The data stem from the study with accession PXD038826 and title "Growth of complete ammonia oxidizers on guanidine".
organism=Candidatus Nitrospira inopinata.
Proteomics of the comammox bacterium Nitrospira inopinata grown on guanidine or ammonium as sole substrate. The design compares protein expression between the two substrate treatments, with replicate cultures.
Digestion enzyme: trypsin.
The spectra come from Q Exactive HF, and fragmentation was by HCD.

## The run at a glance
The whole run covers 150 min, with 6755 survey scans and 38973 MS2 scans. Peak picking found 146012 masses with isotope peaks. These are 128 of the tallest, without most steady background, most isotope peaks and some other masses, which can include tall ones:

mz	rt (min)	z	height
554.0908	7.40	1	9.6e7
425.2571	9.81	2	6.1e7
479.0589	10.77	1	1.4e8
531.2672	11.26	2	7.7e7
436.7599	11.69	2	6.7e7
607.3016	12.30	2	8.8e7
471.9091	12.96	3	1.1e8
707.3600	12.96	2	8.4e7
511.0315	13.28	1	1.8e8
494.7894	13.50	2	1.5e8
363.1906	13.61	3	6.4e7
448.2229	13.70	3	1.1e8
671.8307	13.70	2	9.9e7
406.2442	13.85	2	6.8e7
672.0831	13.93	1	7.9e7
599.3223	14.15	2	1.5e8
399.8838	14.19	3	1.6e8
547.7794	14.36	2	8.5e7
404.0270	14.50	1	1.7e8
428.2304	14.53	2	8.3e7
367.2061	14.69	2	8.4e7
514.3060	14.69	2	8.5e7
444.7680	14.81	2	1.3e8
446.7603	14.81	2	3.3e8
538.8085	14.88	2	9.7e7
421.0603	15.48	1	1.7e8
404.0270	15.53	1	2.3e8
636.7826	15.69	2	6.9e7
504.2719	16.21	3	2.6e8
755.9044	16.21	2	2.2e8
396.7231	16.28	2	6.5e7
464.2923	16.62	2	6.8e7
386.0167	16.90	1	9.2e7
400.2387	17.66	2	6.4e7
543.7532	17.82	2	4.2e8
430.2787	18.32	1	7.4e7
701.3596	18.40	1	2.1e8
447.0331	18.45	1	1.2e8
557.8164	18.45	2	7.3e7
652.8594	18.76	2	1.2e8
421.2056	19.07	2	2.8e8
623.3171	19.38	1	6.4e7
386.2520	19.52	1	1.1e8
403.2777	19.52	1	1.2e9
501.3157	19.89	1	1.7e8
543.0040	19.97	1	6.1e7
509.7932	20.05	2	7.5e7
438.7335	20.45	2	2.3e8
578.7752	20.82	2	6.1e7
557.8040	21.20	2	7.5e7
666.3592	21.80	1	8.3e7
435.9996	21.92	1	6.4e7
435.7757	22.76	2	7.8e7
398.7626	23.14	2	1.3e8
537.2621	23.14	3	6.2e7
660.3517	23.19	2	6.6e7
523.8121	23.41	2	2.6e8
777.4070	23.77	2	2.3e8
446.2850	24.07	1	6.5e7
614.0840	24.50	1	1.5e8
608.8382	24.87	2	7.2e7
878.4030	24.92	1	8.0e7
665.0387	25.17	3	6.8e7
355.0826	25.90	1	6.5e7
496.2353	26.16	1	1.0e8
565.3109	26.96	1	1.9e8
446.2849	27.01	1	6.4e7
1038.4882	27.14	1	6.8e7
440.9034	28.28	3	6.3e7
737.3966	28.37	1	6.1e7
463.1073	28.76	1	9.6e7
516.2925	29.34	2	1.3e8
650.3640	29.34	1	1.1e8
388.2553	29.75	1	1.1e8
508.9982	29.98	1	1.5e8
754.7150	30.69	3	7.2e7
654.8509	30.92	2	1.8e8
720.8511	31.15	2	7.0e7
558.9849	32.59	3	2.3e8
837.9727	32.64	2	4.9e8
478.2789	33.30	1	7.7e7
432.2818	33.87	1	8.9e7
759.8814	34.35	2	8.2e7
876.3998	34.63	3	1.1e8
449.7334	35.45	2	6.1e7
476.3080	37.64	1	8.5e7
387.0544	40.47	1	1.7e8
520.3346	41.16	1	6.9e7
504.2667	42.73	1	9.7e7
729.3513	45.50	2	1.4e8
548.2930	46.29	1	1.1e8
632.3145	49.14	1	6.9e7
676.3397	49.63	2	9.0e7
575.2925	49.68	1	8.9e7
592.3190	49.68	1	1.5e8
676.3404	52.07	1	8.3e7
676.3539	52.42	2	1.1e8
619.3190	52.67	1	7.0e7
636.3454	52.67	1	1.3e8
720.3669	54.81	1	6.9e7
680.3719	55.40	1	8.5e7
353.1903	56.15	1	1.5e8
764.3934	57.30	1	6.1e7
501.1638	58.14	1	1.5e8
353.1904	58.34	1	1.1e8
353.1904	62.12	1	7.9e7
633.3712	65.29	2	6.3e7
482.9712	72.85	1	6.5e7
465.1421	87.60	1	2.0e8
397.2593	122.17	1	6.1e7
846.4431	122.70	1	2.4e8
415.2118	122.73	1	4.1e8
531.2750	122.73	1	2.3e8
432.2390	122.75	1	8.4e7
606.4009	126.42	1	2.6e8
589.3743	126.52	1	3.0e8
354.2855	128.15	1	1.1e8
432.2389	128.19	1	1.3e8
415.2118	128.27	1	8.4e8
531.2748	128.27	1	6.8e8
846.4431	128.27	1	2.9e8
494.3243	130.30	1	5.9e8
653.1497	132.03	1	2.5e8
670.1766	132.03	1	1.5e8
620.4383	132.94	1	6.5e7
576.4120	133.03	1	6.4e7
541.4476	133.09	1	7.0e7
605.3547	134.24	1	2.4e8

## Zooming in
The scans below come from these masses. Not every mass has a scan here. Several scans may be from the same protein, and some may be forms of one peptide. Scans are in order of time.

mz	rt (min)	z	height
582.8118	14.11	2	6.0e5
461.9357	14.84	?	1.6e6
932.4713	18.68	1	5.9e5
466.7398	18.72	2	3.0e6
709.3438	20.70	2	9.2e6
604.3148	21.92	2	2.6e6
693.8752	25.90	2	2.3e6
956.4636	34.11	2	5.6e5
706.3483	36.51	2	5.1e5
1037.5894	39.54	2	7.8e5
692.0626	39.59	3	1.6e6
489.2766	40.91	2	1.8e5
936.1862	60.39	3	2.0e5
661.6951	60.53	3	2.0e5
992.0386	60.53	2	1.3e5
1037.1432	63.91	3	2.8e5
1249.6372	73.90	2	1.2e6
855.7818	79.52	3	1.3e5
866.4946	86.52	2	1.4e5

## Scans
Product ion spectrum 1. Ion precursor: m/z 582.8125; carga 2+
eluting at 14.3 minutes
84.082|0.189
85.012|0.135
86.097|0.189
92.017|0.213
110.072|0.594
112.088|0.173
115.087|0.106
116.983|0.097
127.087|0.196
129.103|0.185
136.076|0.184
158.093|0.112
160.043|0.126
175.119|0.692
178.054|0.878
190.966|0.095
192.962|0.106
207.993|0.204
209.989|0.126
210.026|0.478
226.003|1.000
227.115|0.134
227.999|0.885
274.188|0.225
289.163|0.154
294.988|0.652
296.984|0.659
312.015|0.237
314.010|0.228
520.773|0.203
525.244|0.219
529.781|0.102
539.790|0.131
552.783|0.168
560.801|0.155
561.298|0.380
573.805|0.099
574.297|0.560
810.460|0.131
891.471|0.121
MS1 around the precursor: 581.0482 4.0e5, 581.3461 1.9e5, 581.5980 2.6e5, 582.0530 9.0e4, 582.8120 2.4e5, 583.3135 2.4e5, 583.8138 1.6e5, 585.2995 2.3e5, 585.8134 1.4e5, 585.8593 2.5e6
First choice: RLEFNQTTR
Reliability: low
Next best: none
Source protein: DEAD-box ATP-dependent RNA helicase RhpA (deaD, A0A0S4KNF9, Candidatus Nitrospira), if the peptide is right
Marked peaks:
86.097 immonium L/I
112.088 immonium R-NH3
158.093 y1-NH3
175.119 y1
573.805 parent-H2O++
574.297 parent-NH3++

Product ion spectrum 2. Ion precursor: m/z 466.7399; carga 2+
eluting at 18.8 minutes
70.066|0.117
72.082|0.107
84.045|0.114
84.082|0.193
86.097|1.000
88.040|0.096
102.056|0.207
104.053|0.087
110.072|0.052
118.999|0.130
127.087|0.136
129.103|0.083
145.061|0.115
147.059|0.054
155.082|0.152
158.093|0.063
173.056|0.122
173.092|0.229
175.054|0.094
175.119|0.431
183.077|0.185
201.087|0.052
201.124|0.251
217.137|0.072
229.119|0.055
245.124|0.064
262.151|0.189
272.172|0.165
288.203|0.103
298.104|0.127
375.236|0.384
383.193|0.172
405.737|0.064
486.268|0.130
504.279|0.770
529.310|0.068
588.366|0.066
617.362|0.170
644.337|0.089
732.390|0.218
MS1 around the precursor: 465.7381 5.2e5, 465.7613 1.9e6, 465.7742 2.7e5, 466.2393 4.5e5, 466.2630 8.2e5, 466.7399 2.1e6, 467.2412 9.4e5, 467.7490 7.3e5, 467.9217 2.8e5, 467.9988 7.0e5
First choice: EADIELSR
Reliability: very high
Next best: none
Source protein: Putative Outer membrane efflux protein (NITINOP_0713, A0A0S4KR62, Candidatus Nitrospira)
Marked peaks:
84.045 immonium E-H2O
86.097 immonium L/I
88.040 immonium D
102.056 a1
158.093 y1-NH3
173.092 a2
175.119 y1
183.077 b2-H2O
201.087 b2
201.124 internal LS
229.119 internal DI
245.124 y2-NH3
262.151 y2
298.104 b3-H2O
375.236 y3
486.268 y4-H2O
504.279 y4
617.362 y5
732.390 y6

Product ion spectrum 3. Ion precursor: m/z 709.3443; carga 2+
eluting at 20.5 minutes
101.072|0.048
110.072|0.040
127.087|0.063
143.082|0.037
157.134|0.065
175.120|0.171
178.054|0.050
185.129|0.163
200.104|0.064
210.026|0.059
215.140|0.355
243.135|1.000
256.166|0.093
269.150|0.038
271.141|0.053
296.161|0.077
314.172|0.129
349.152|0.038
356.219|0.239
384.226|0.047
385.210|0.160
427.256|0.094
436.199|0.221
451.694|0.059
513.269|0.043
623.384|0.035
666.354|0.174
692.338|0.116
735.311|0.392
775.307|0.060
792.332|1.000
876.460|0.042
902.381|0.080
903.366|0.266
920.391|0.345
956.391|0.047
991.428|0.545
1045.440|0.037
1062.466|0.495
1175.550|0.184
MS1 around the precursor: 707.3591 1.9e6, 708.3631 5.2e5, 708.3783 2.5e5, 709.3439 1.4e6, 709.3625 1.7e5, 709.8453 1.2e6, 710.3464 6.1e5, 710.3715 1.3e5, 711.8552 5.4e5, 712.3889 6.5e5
First choice: IEIAAQGPSDC[Carbamidomethyl]TR
Reliability: very high
Next best: none
Source protein: Uncharacterized protein (NITINOP_2915, A0A0S4KVQ3, Candidatus Nitrospira)
Marked peaks:
101.072 immonium Q
143.082 internal AA
157.134 internal IA-CO
175.120 y1
185.129 internal IA
200.104 internal AQ
215.140 a2
243.135 b2
256.166 internal IAA
271.141 internal AAQ
296.161 internal EIA-H2O
314.172 internal EIA
356.219 b3
384.226 internal IAAQ
385.210 internal EIAA
427.256 b4
436.199 y3
451.694 y8-H2O++
666.354 b7-NH3
735.311 y6
775.307 y7-NH3
792.332 y7
902.381 y8-H2O
903.366 y8-NH3
920.391 y8
991.428 y9
1045.440 y10-NH3
1062.466 y10
1175.550 y11

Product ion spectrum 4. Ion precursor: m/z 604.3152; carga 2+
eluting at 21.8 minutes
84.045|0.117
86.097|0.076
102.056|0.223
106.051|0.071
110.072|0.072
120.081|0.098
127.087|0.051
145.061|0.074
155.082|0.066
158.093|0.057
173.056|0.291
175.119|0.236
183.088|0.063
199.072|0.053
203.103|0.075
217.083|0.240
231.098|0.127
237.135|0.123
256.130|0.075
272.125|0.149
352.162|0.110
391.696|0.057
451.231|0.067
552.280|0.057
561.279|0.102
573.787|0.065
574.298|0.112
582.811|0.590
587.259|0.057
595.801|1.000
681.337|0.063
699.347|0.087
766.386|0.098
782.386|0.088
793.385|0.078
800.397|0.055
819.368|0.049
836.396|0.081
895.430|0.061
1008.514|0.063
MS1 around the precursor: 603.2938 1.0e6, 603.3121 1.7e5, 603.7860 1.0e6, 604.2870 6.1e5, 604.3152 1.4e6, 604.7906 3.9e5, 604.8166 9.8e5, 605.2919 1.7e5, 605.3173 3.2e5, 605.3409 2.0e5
First choice: [Carbamyl]-RLEFNQTTR
Reliability: moderate
Next best: none
Source protein: DEAD-box ATP-dependent RNA helicase RhpA (deaD, A0A0S4KNF9, Candidatus Nitrospira), if the peptide is right
Marked peaks:
84.045 immonium E-H2O
86.097 immonium L/I
102.056 immonium E
120.081 immonium F
158.093 y1-NH3
175.119 y1
595.801 parent-NH3++
766.386 y6
895.430 y7
1008.514 y8

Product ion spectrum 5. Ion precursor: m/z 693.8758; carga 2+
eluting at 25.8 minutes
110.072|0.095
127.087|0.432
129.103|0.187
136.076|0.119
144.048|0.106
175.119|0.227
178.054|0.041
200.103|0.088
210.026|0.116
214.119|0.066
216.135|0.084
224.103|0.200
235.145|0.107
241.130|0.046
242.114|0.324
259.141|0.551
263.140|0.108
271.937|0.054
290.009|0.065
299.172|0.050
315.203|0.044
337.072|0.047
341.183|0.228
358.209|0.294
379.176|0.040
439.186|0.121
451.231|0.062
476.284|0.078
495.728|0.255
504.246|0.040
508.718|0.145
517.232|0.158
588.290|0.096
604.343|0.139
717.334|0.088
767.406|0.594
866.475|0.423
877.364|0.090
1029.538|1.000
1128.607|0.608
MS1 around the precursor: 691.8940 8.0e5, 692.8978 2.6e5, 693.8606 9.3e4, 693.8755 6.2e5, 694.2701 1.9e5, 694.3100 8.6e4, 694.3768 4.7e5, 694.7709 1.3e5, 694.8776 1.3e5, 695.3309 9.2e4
First choice: SK[Carbamyl]VYVYQTTVR
Reliability: moderate
Next best: [Carbamyl]-SKVYVYQTTVR (very low)
Source protein: Putative Peroxiredoxin OsmC (NITINOP_0649, A0A0S4KR12, Candidatus Nitrospira)
Marked peaks for the first candidate:
136.076 immonium Y
175.119 y1
235.145 internal VY-CO
241.130 b2-H2O
242.114 b2-NH3
259.141 b2
263.140 internal VY
341.183 b3-NH3
358.209 b3
476.284 y4
504.246 b4-NH3
604.343 y5
767.406 y6
866.475 y7
1029.538 y8
1128.607 y9

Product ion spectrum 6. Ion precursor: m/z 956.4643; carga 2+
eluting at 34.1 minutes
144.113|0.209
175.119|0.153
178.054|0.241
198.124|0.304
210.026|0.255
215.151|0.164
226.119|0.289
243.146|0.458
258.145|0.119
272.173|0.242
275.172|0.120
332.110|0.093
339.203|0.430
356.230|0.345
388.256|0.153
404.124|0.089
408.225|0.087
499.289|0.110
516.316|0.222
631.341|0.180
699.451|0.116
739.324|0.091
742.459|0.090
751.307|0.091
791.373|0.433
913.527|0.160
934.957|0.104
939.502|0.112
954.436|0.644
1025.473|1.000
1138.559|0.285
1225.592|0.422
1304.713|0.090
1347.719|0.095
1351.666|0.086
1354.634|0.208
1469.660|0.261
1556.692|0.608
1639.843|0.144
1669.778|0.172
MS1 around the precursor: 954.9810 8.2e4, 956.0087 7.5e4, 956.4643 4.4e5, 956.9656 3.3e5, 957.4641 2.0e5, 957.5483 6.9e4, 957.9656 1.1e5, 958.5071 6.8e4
First choice: K[Carbamyl]AISDESIAYC[Carbamidomethyl]DQLQK
Reliability: moderate
Next best: [Carbamyl]-KAISDESIAYC[Carbamidomethyl]DQLQK (very low)
Source protein: YCII-related domain-containing protein (NITINOP_1533, A0A0S4KPZ8, Candidatus Nitrospira)
Marked peaks for the first candidate:
144.113 a1
215.151 a2
226.119 b2-NH3
243.146 b2
258.145 y2-NH3
275.172 y2
332.110 internal SDE
339.203 b3-NH3
356.230 b3
388.256 y3
404.124 internal C[Carbamidomethyl]DQ
499.289 y4-NH3
516.316 y4
631.341 y5
791.373 y6
954.436 y7
1025.473 y8
1138.559 y9
1225.592 y10
1354.634 y11
1469.660 y12
1556.692 y13
1669.778 y14

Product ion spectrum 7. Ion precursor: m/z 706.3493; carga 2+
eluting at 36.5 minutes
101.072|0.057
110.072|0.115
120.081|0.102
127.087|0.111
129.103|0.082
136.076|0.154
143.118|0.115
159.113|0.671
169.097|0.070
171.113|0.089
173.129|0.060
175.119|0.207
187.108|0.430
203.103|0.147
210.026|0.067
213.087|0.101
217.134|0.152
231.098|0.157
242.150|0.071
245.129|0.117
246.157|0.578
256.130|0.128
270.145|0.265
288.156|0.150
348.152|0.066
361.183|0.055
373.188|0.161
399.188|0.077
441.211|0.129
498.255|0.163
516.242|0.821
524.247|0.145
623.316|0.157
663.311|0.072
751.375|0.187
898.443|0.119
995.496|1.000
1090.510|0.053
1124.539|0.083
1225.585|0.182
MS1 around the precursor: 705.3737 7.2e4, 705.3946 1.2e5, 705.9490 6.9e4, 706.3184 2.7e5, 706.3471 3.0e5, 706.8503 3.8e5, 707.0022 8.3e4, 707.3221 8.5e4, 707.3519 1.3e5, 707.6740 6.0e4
First choice: SVTEPFQVYDAR
Reliability: very high
Next best: none
Source protein: Putative Outer membrane efflux protein (NITINOP_0713, A0A0S4KR62, Candidatus Nitrospira)
Marked peaks:
101.072 immonium Q
120.081 immonium F
136.076 immonium Y
159.113 a2
169.097 b2-H2O
175.119 y1
187.108 b2
203.103 internal TE-CO
213.087 internal TE-H2O
217.134 internal PF-CO
231.098 internal TE
245.129 internal PF
246.157 y2
270.145 b3-H2O
288.156 b3
361.183 y3
373.188 internal PFQ
399.188 b4-H2O
441.211 y7-NH3++
498.255 y8++
524.247 y4
623.316 y5
751.375 y6
898.443 y7
995.496 y8
1124.539 y9
1225.585 y10

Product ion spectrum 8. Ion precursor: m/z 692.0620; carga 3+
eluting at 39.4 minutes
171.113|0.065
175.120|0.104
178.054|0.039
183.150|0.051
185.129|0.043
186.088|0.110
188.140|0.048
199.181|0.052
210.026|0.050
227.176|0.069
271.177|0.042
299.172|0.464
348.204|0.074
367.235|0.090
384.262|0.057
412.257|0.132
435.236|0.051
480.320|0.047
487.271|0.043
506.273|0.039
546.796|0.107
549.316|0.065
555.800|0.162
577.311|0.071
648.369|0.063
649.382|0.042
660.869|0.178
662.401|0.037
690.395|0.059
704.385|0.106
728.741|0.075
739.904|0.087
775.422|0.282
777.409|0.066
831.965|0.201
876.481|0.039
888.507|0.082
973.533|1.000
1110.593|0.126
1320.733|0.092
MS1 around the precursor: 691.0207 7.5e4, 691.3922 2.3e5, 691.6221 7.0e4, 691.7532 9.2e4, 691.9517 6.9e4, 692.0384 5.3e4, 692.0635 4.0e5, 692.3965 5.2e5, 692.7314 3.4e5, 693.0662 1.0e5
First choice: IGQLLAASPLHPVETATTVR
Reliability: very high
Next best: none
Source protein: YCII-related domain-containing protein (NITINOP_1533, A0A0S4KPZ8, Candidatus Nitrospira)
Marked peaks:
171.113 b2
175.120 y1
185.129 internal LA
186.088 internal GQ
199.181 internal LL-CO
227.176 internal LL
271.177 a3
299.172 b3
348.204 internal PLH
384.262 a4
412.257 b4
435.236 internal SPLH
487.271 y9++
546.796 y10-H2O++
555.800 y10++
648.369 y6
649.382 b13++
660.869 y12++
704.385 y13++
739.904 y14++
775.422 y15++
777.409 y7
831.965 y16++
876.481 y8
888.507 y17++
973.533 y9
1110.593 y10
1320.733 y12

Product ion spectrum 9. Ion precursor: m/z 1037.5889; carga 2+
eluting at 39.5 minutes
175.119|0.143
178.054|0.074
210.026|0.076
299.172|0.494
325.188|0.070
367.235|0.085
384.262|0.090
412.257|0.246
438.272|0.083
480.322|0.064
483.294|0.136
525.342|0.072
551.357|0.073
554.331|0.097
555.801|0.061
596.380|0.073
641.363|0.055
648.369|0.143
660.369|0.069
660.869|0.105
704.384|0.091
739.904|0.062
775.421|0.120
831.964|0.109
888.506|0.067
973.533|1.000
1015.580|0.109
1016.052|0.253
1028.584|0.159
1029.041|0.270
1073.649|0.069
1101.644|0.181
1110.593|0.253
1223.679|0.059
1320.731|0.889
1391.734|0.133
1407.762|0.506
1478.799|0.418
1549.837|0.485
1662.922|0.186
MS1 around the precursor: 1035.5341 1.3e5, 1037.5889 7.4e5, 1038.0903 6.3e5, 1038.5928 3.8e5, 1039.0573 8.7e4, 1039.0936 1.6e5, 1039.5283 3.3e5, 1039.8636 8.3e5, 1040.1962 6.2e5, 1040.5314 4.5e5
Same neutral mass as scan 8, at another charge and at about the same time. Recurring here: scan 8's y10++, y12, y12++, y13++, y14++, y15++, y16++ and y17++.
First choice: IGQLLAASPLHPVETATTVR
Reliability: very high
Next best: none
Source protein: YCII-related domain-containing protein (NITINOP_1533, A0A0S4KPZ8, Candidatus Nitrospira)
Marked peaks:
175.119 y1
299.172 b3
384.262 a4
412.257 b4
525.342 b5
555.801 y10++
596.380 b6
648.369 y6
660.869 y12++
704.384 y13++
739.904 y14++
775.421 y15++
831.964 y16++
888.506 y17++
973.533 y9
1028.584 parent-H2O++
1073.649 a11
1101.644 b11
1110.593 y10
1223.679 y11
1320.731 y12
1407.762 y13
1478.799 y14
1549.837 y15
1662.922 y16

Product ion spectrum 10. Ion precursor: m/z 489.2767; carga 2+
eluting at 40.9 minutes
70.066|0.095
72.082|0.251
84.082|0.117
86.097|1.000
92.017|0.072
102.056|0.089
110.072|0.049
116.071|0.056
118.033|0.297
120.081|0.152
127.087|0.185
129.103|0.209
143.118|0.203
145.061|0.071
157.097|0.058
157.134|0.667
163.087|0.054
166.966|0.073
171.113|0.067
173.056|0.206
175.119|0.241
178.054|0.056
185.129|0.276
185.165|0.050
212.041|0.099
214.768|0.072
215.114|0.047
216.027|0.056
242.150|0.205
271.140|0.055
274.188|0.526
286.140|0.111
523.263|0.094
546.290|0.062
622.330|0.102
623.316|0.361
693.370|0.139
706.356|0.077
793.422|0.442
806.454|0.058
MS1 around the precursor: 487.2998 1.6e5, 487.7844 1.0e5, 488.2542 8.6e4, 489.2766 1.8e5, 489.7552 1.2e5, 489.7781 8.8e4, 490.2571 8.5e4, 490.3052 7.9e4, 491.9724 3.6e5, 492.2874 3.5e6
First choice: ALGISFDVR
Reliability: very high
Next best: none
Source protein: Putative Outer membrane efflux protein (NITINOP_0713, A0A0S4KR62, Candidatus Nitrospira)
Marked peaks:
72.082 immonium V
86.097 immonium L/I
120.081 immonium F
143.118 internal LG-CO
157.134 a2
171.113 internal LG
175.119 y1
185.129 b2
242.150 b3
274.188 y2
623.316 y5
793.422 y7

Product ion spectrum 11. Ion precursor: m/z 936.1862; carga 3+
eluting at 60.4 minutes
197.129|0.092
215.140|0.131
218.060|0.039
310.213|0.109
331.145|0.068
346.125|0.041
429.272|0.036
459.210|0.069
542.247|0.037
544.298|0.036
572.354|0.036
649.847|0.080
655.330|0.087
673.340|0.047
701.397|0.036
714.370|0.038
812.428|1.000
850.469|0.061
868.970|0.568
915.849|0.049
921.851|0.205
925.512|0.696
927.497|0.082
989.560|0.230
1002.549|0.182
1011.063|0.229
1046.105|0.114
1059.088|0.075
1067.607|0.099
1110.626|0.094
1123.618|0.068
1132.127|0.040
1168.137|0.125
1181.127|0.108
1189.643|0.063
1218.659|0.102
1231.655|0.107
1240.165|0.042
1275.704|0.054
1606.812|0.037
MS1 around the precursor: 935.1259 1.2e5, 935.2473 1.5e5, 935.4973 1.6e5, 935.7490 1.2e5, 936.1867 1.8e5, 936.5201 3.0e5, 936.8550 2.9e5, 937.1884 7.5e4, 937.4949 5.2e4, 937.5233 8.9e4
First choice: LTLTDELK[Carbamyl]LLPVESQRPEEALAAAR
Reliability: high
Next best: none
Source protein: Putative Outer membrane efflux protein (NITINOP_0713, A0A0S4KR62, Candidatus Nitrospira)
Marked peaks:
197.129 b2-H2O
215.140 b2
310.213 b3-H2O
346.125 internal TDE
429.272 b4
459.210 internal LTDE
544.298 b5
572.354 y6
649.847 y12++
655.330 b6-H2O
673.340 b6
701.397 y7
714.370 y13++
812.428 y15++
868.970 y16++
925.512 y17++
927.497 y9
1002.549 y18-NH3++
1011.063 y18++
1059.088 y19-NH3++
1067.607 y19++
1123.618 y20-NH3++
1132.127 y20++
1181.127 y21-NH3++
1189.643 y21++
1231.655 y22-NH3++
1240.165 y22++
1606.812 y15-NH3

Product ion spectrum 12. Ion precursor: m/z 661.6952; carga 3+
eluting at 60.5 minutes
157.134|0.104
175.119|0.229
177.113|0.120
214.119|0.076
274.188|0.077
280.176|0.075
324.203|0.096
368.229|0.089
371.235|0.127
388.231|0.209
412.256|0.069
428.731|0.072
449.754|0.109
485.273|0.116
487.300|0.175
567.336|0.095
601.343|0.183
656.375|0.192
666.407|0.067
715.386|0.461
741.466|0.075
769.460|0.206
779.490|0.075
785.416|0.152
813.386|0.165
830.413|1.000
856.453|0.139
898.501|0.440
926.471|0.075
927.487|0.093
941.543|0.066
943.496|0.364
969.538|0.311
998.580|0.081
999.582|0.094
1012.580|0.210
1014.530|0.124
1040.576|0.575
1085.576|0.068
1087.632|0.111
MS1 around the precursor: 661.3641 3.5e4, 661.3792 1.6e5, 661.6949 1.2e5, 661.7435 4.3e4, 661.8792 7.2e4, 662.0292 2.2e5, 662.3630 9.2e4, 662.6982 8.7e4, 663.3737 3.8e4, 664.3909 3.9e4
First choice: LSLRDAIEAAIDNNVNVR
Reliability: very high
Next best: none
Source protein: Putative Outer membrane efflux protein (NITINOP_0713, A0A0S4KR62, Candidatus Nitrospira)
Marked peaks:
175.119 y1
214.119 internal NV
274.188 y2
388.231 y3
449.754 b8++
485.273 b9++
487.300 y4
601.343 y5
656.375 b6
715.386 y6
741.466 a7
769.460 b7
813.386 y7-NH3
830.413 y7
898.501 b8
926.471 y8-NH3
941.543 a9
943.496 y8
969.538 b9
1012.580 a10
1014.530 y9
1040.576 b10
1085.576 y10

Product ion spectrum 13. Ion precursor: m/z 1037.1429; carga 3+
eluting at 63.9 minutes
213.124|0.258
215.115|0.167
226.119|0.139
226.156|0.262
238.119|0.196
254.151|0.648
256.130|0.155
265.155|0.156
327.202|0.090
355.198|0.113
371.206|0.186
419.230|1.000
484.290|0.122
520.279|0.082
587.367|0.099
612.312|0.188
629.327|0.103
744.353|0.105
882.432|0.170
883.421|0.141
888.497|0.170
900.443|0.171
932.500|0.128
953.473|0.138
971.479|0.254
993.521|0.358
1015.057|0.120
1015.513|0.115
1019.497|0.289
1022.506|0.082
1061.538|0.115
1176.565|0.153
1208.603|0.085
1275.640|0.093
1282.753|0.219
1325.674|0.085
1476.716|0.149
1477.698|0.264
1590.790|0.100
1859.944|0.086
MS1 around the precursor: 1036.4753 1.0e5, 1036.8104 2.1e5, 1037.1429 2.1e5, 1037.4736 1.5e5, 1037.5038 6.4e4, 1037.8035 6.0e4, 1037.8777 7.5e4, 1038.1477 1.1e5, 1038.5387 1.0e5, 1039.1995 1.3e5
First choice: ATASANLDGVAPASVWASSDGQGAQDC[Carbamidomethyl]TPGVF as its M+2 isotope
Reliability: high
Next best: none
Source protein: Putative Type IV pilin PilA (NITINOP_2648, A0A0S4KZ05, Candidatus Nitrospira)
Marked peaks:
226.119 b3-H2O
238.119 internal PAS-H2O
254.151 internal PGV
256.130 internal PAS
265.155 y2
355.198 internal PASV
419.230 y4
520.279 y5
612.312 internal PASVWA
629.327 b7
744.353 b8
882.432 b10-H2O
883.421 b10-NH3
900.443 b10
953.473 b11-H2O
971.479 b11
1208.603 b14-H2O
1325.674 b15

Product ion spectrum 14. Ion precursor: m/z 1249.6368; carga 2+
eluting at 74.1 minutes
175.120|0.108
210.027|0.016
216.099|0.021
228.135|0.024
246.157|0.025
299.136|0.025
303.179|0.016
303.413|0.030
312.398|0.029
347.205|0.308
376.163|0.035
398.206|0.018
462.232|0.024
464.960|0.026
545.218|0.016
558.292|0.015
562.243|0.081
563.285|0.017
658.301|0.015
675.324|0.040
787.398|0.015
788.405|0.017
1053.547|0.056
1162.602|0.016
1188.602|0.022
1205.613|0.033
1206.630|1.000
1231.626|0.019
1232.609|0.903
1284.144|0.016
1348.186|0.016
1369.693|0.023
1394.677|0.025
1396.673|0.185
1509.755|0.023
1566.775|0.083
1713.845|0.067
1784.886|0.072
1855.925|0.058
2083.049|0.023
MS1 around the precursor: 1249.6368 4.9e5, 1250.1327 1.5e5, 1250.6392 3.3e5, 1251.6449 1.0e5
First choice: SQTVNLAAFGLPMDQFANFGLTR
Reliability: high
Next best: none
Source protein: Putative Outer membrane efflux protein (NITINOP_0713, A0A0S4KR62, Candidatus Nitrospira)
Marked peaks:
175.120 y1
216.099 b2
299.136 b3-H2O
398.206 b4-H2O
1053.547 y9
1396.673 y12
1509.755 y13
1566.775 y14
1713.845 y15
1784.886 y16
1855.925 y17
2083.049 y19

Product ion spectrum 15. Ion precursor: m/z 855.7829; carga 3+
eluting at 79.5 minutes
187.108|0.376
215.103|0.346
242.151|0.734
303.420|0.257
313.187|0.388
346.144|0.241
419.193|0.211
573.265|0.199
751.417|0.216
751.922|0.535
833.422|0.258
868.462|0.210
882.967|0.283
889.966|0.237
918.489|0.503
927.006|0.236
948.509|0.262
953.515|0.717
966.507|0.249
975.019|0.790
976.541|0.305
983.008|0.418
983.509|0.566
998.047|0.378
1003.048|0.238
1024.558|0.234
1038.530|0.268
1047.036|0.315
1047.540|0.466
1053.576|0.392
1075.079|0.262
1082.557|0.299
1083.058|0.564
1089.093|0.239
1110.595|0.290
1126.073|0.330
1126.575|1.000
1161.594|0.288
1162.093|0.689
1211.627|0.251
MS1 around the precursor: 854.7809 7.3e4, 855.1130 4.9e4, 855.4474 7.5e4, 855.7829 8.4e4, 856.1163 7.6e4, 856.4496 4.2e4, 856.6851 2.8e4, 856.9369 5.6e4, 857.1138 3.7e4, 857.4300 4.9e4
First choice: DVMATVGLLYMEALRADEAVK[Carbamyl]AR
Reliability: very low
Next best: none
Source protein: Putative Outer membrane efflux protein (NITINOP_0713, A0A0S4KR62, Candidatus Nitrospira), if the peptide is right
Marked peaks:
187.108 a2
215.103 b2
346.144 b3
833.422 y14++
889.966 y15++
966.507 y17-NH3++
975.019 y17++
1024.558 y18++
1075.079 y19++
1110.595 y20++

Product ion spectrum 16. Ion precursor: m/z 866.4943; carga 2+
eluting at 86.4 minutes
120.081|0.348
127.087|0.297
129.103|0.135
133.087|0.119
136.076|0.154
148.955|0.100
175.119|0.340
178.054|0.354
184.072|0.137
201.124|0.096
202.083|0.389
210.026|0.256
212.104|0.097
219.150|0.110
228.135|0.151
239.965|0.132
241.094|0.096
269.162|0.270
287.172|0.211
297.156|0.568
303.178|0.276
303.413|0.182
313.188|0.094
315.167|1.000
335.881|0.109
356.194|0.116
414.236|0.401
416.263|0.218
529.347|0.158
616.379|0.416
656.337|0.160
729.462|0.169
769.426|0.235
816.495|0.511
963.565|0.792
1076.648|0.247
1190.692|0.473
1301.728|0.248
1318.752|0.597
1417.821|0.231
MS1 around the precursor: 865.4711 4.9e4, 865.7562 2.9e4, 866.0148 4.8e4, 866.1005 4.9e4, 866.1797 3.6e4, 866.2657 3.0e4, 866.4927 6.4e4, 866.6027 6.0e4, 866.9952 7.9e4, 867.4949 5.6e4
First choice: [Carbamyl]-GTLVQNLFSLSLIQR
Reliability: high
Next best: none
Source protein: Putative Outer membrane efflux protein (NITINOP_0713, A0A0S4KR62, Candidatus Nitrospira)
Marked peaks:
120.081 immonium F
175.119 y1
184.072 b2-H2O
201.124 internal SL
202.083 b2
228.135 internal VQ
287.172 a3
297.156 b3-H2O
303.178 y2
315.167 b3
356.194 internal QNL
414.236 b4
416.263 y3
529.347 y4
616.379 y5
656.337 b6
729.462 y6
769.426 b7
816.495 y7
963.565 y8
1076.648 y9
1190.692 y10
1301.728 y11-NH3
1318.752 y11
1417.821 y12

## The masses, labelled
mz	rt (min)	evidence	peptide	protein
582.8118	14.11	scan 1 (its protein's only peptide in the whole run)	RLEFNQTTR (uncertain)	deaD, if the peptide is right (rests on one peptide)
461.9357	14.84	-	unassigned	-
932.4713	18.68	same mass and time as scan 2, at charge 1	EADIELSR	Putative Outer membrane efflux protein (A0A0S4KR62)
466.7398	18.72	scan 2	EADIELSR	Putative Outer membrane efflux protein (A0A0S4KR62)
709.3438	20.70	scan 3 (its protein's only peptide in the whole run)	IEIAAQGPSDC[Carbamidomethyl]TR	Uncharacterized protein (A0A0S4KVQ3) (rests on one peptide)
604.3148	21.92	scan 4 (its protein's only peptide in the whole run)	[Carbamyl]-RLEFNQTTR (uncertain)	deaD, if the peptide is right (rests on one peptide)
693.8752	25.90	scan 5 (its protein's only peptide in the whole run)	SK[Carbamyl]VYVYQTTVR (site uncertain)	Putative Peroxiredoxin OsmC (A0A0S4KR12) (rests on one peptide)
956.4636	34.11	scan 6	K[Carbamyl]AISDESIAYC[Carbamidomethyl]DQLQK (site uncertain)	YCII-related domain-containing protein (A0A0S4KPZ8)
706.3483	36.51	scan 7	SVTEPFQVYDAR	Putative Outer membrane efflux protein (A0A0S4KR62)
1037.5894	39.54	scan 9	IGQLLAASPLHPVETATTVR	YCII-related domain-containing protein (A0A0S4KPZ8)
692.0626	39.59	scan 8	IGQLLAASPLHPVETATTVR	YCII-related domain-containing protein (A0A0S4KPZ8)
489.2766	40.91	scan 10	ALGISFDVR	Putative Outer membrane efflux protein (A0A0S4KR62)
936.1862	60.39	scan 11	LTLTDELK[Carbamyl]LLPVESQRPEEALAAAR	Putative Outer membrane efflux protein (A0A0S4KR62)
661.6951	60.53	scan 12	LSLRDAIEAAIDNNVNVR	Putative Outer membrane efflux protein (A0A0S4KR62)
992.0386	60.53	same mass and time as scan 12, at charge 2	LSLRDAIEAAIDNNVNVR	Putative Outer membrane efflux protein (A0A0S4KR62)
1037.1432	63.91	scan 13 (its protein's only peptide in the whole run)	ATASANLDGVAPASVWASSDGQGAQDC[Carbamidomethyl]TPGVF as its M+2 isotope	Putative Type IV pilin PilA (A0A0S4KZ05) (rests on one peptide)
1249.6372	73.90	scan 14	SQTVNLAAFGLPMDQFANFGLTR	Putative Outer membrane efflux protein (A0A0S4KR62)
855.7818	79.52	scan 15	DVMATVGLLYMEALRADEAVK[Carbamyl]AR (only a guess)	Putative Outer membrane efflux protein (A0A0S4KR62), if the peptide is right
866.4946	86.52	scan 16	[Carbamyl]-GTLVQNLFSLSLIQR	Putative Outer membrane efflux protein (A0A0S4KR62)

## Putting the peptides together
- Scans 2, 7, 10, 11, 12, 14 and 16: 7 peptides of Putative Outer membrane efflux protein (NITINOP_0713, A0A0S4KR62, Candidatus Nitrospira). These scans cover residues 55-72, 104-153, 197-204 and 255-288 of its 468 residues. Scan 15 may belong here too.
- Scans 6, 8 and 9: 2 peptides of YCII-related domain-containing protein (NITINOP_1533, A0A0S4KPZ8, Candidatus Nitrospira). These scans cover residues 23-58 of its 119 residues.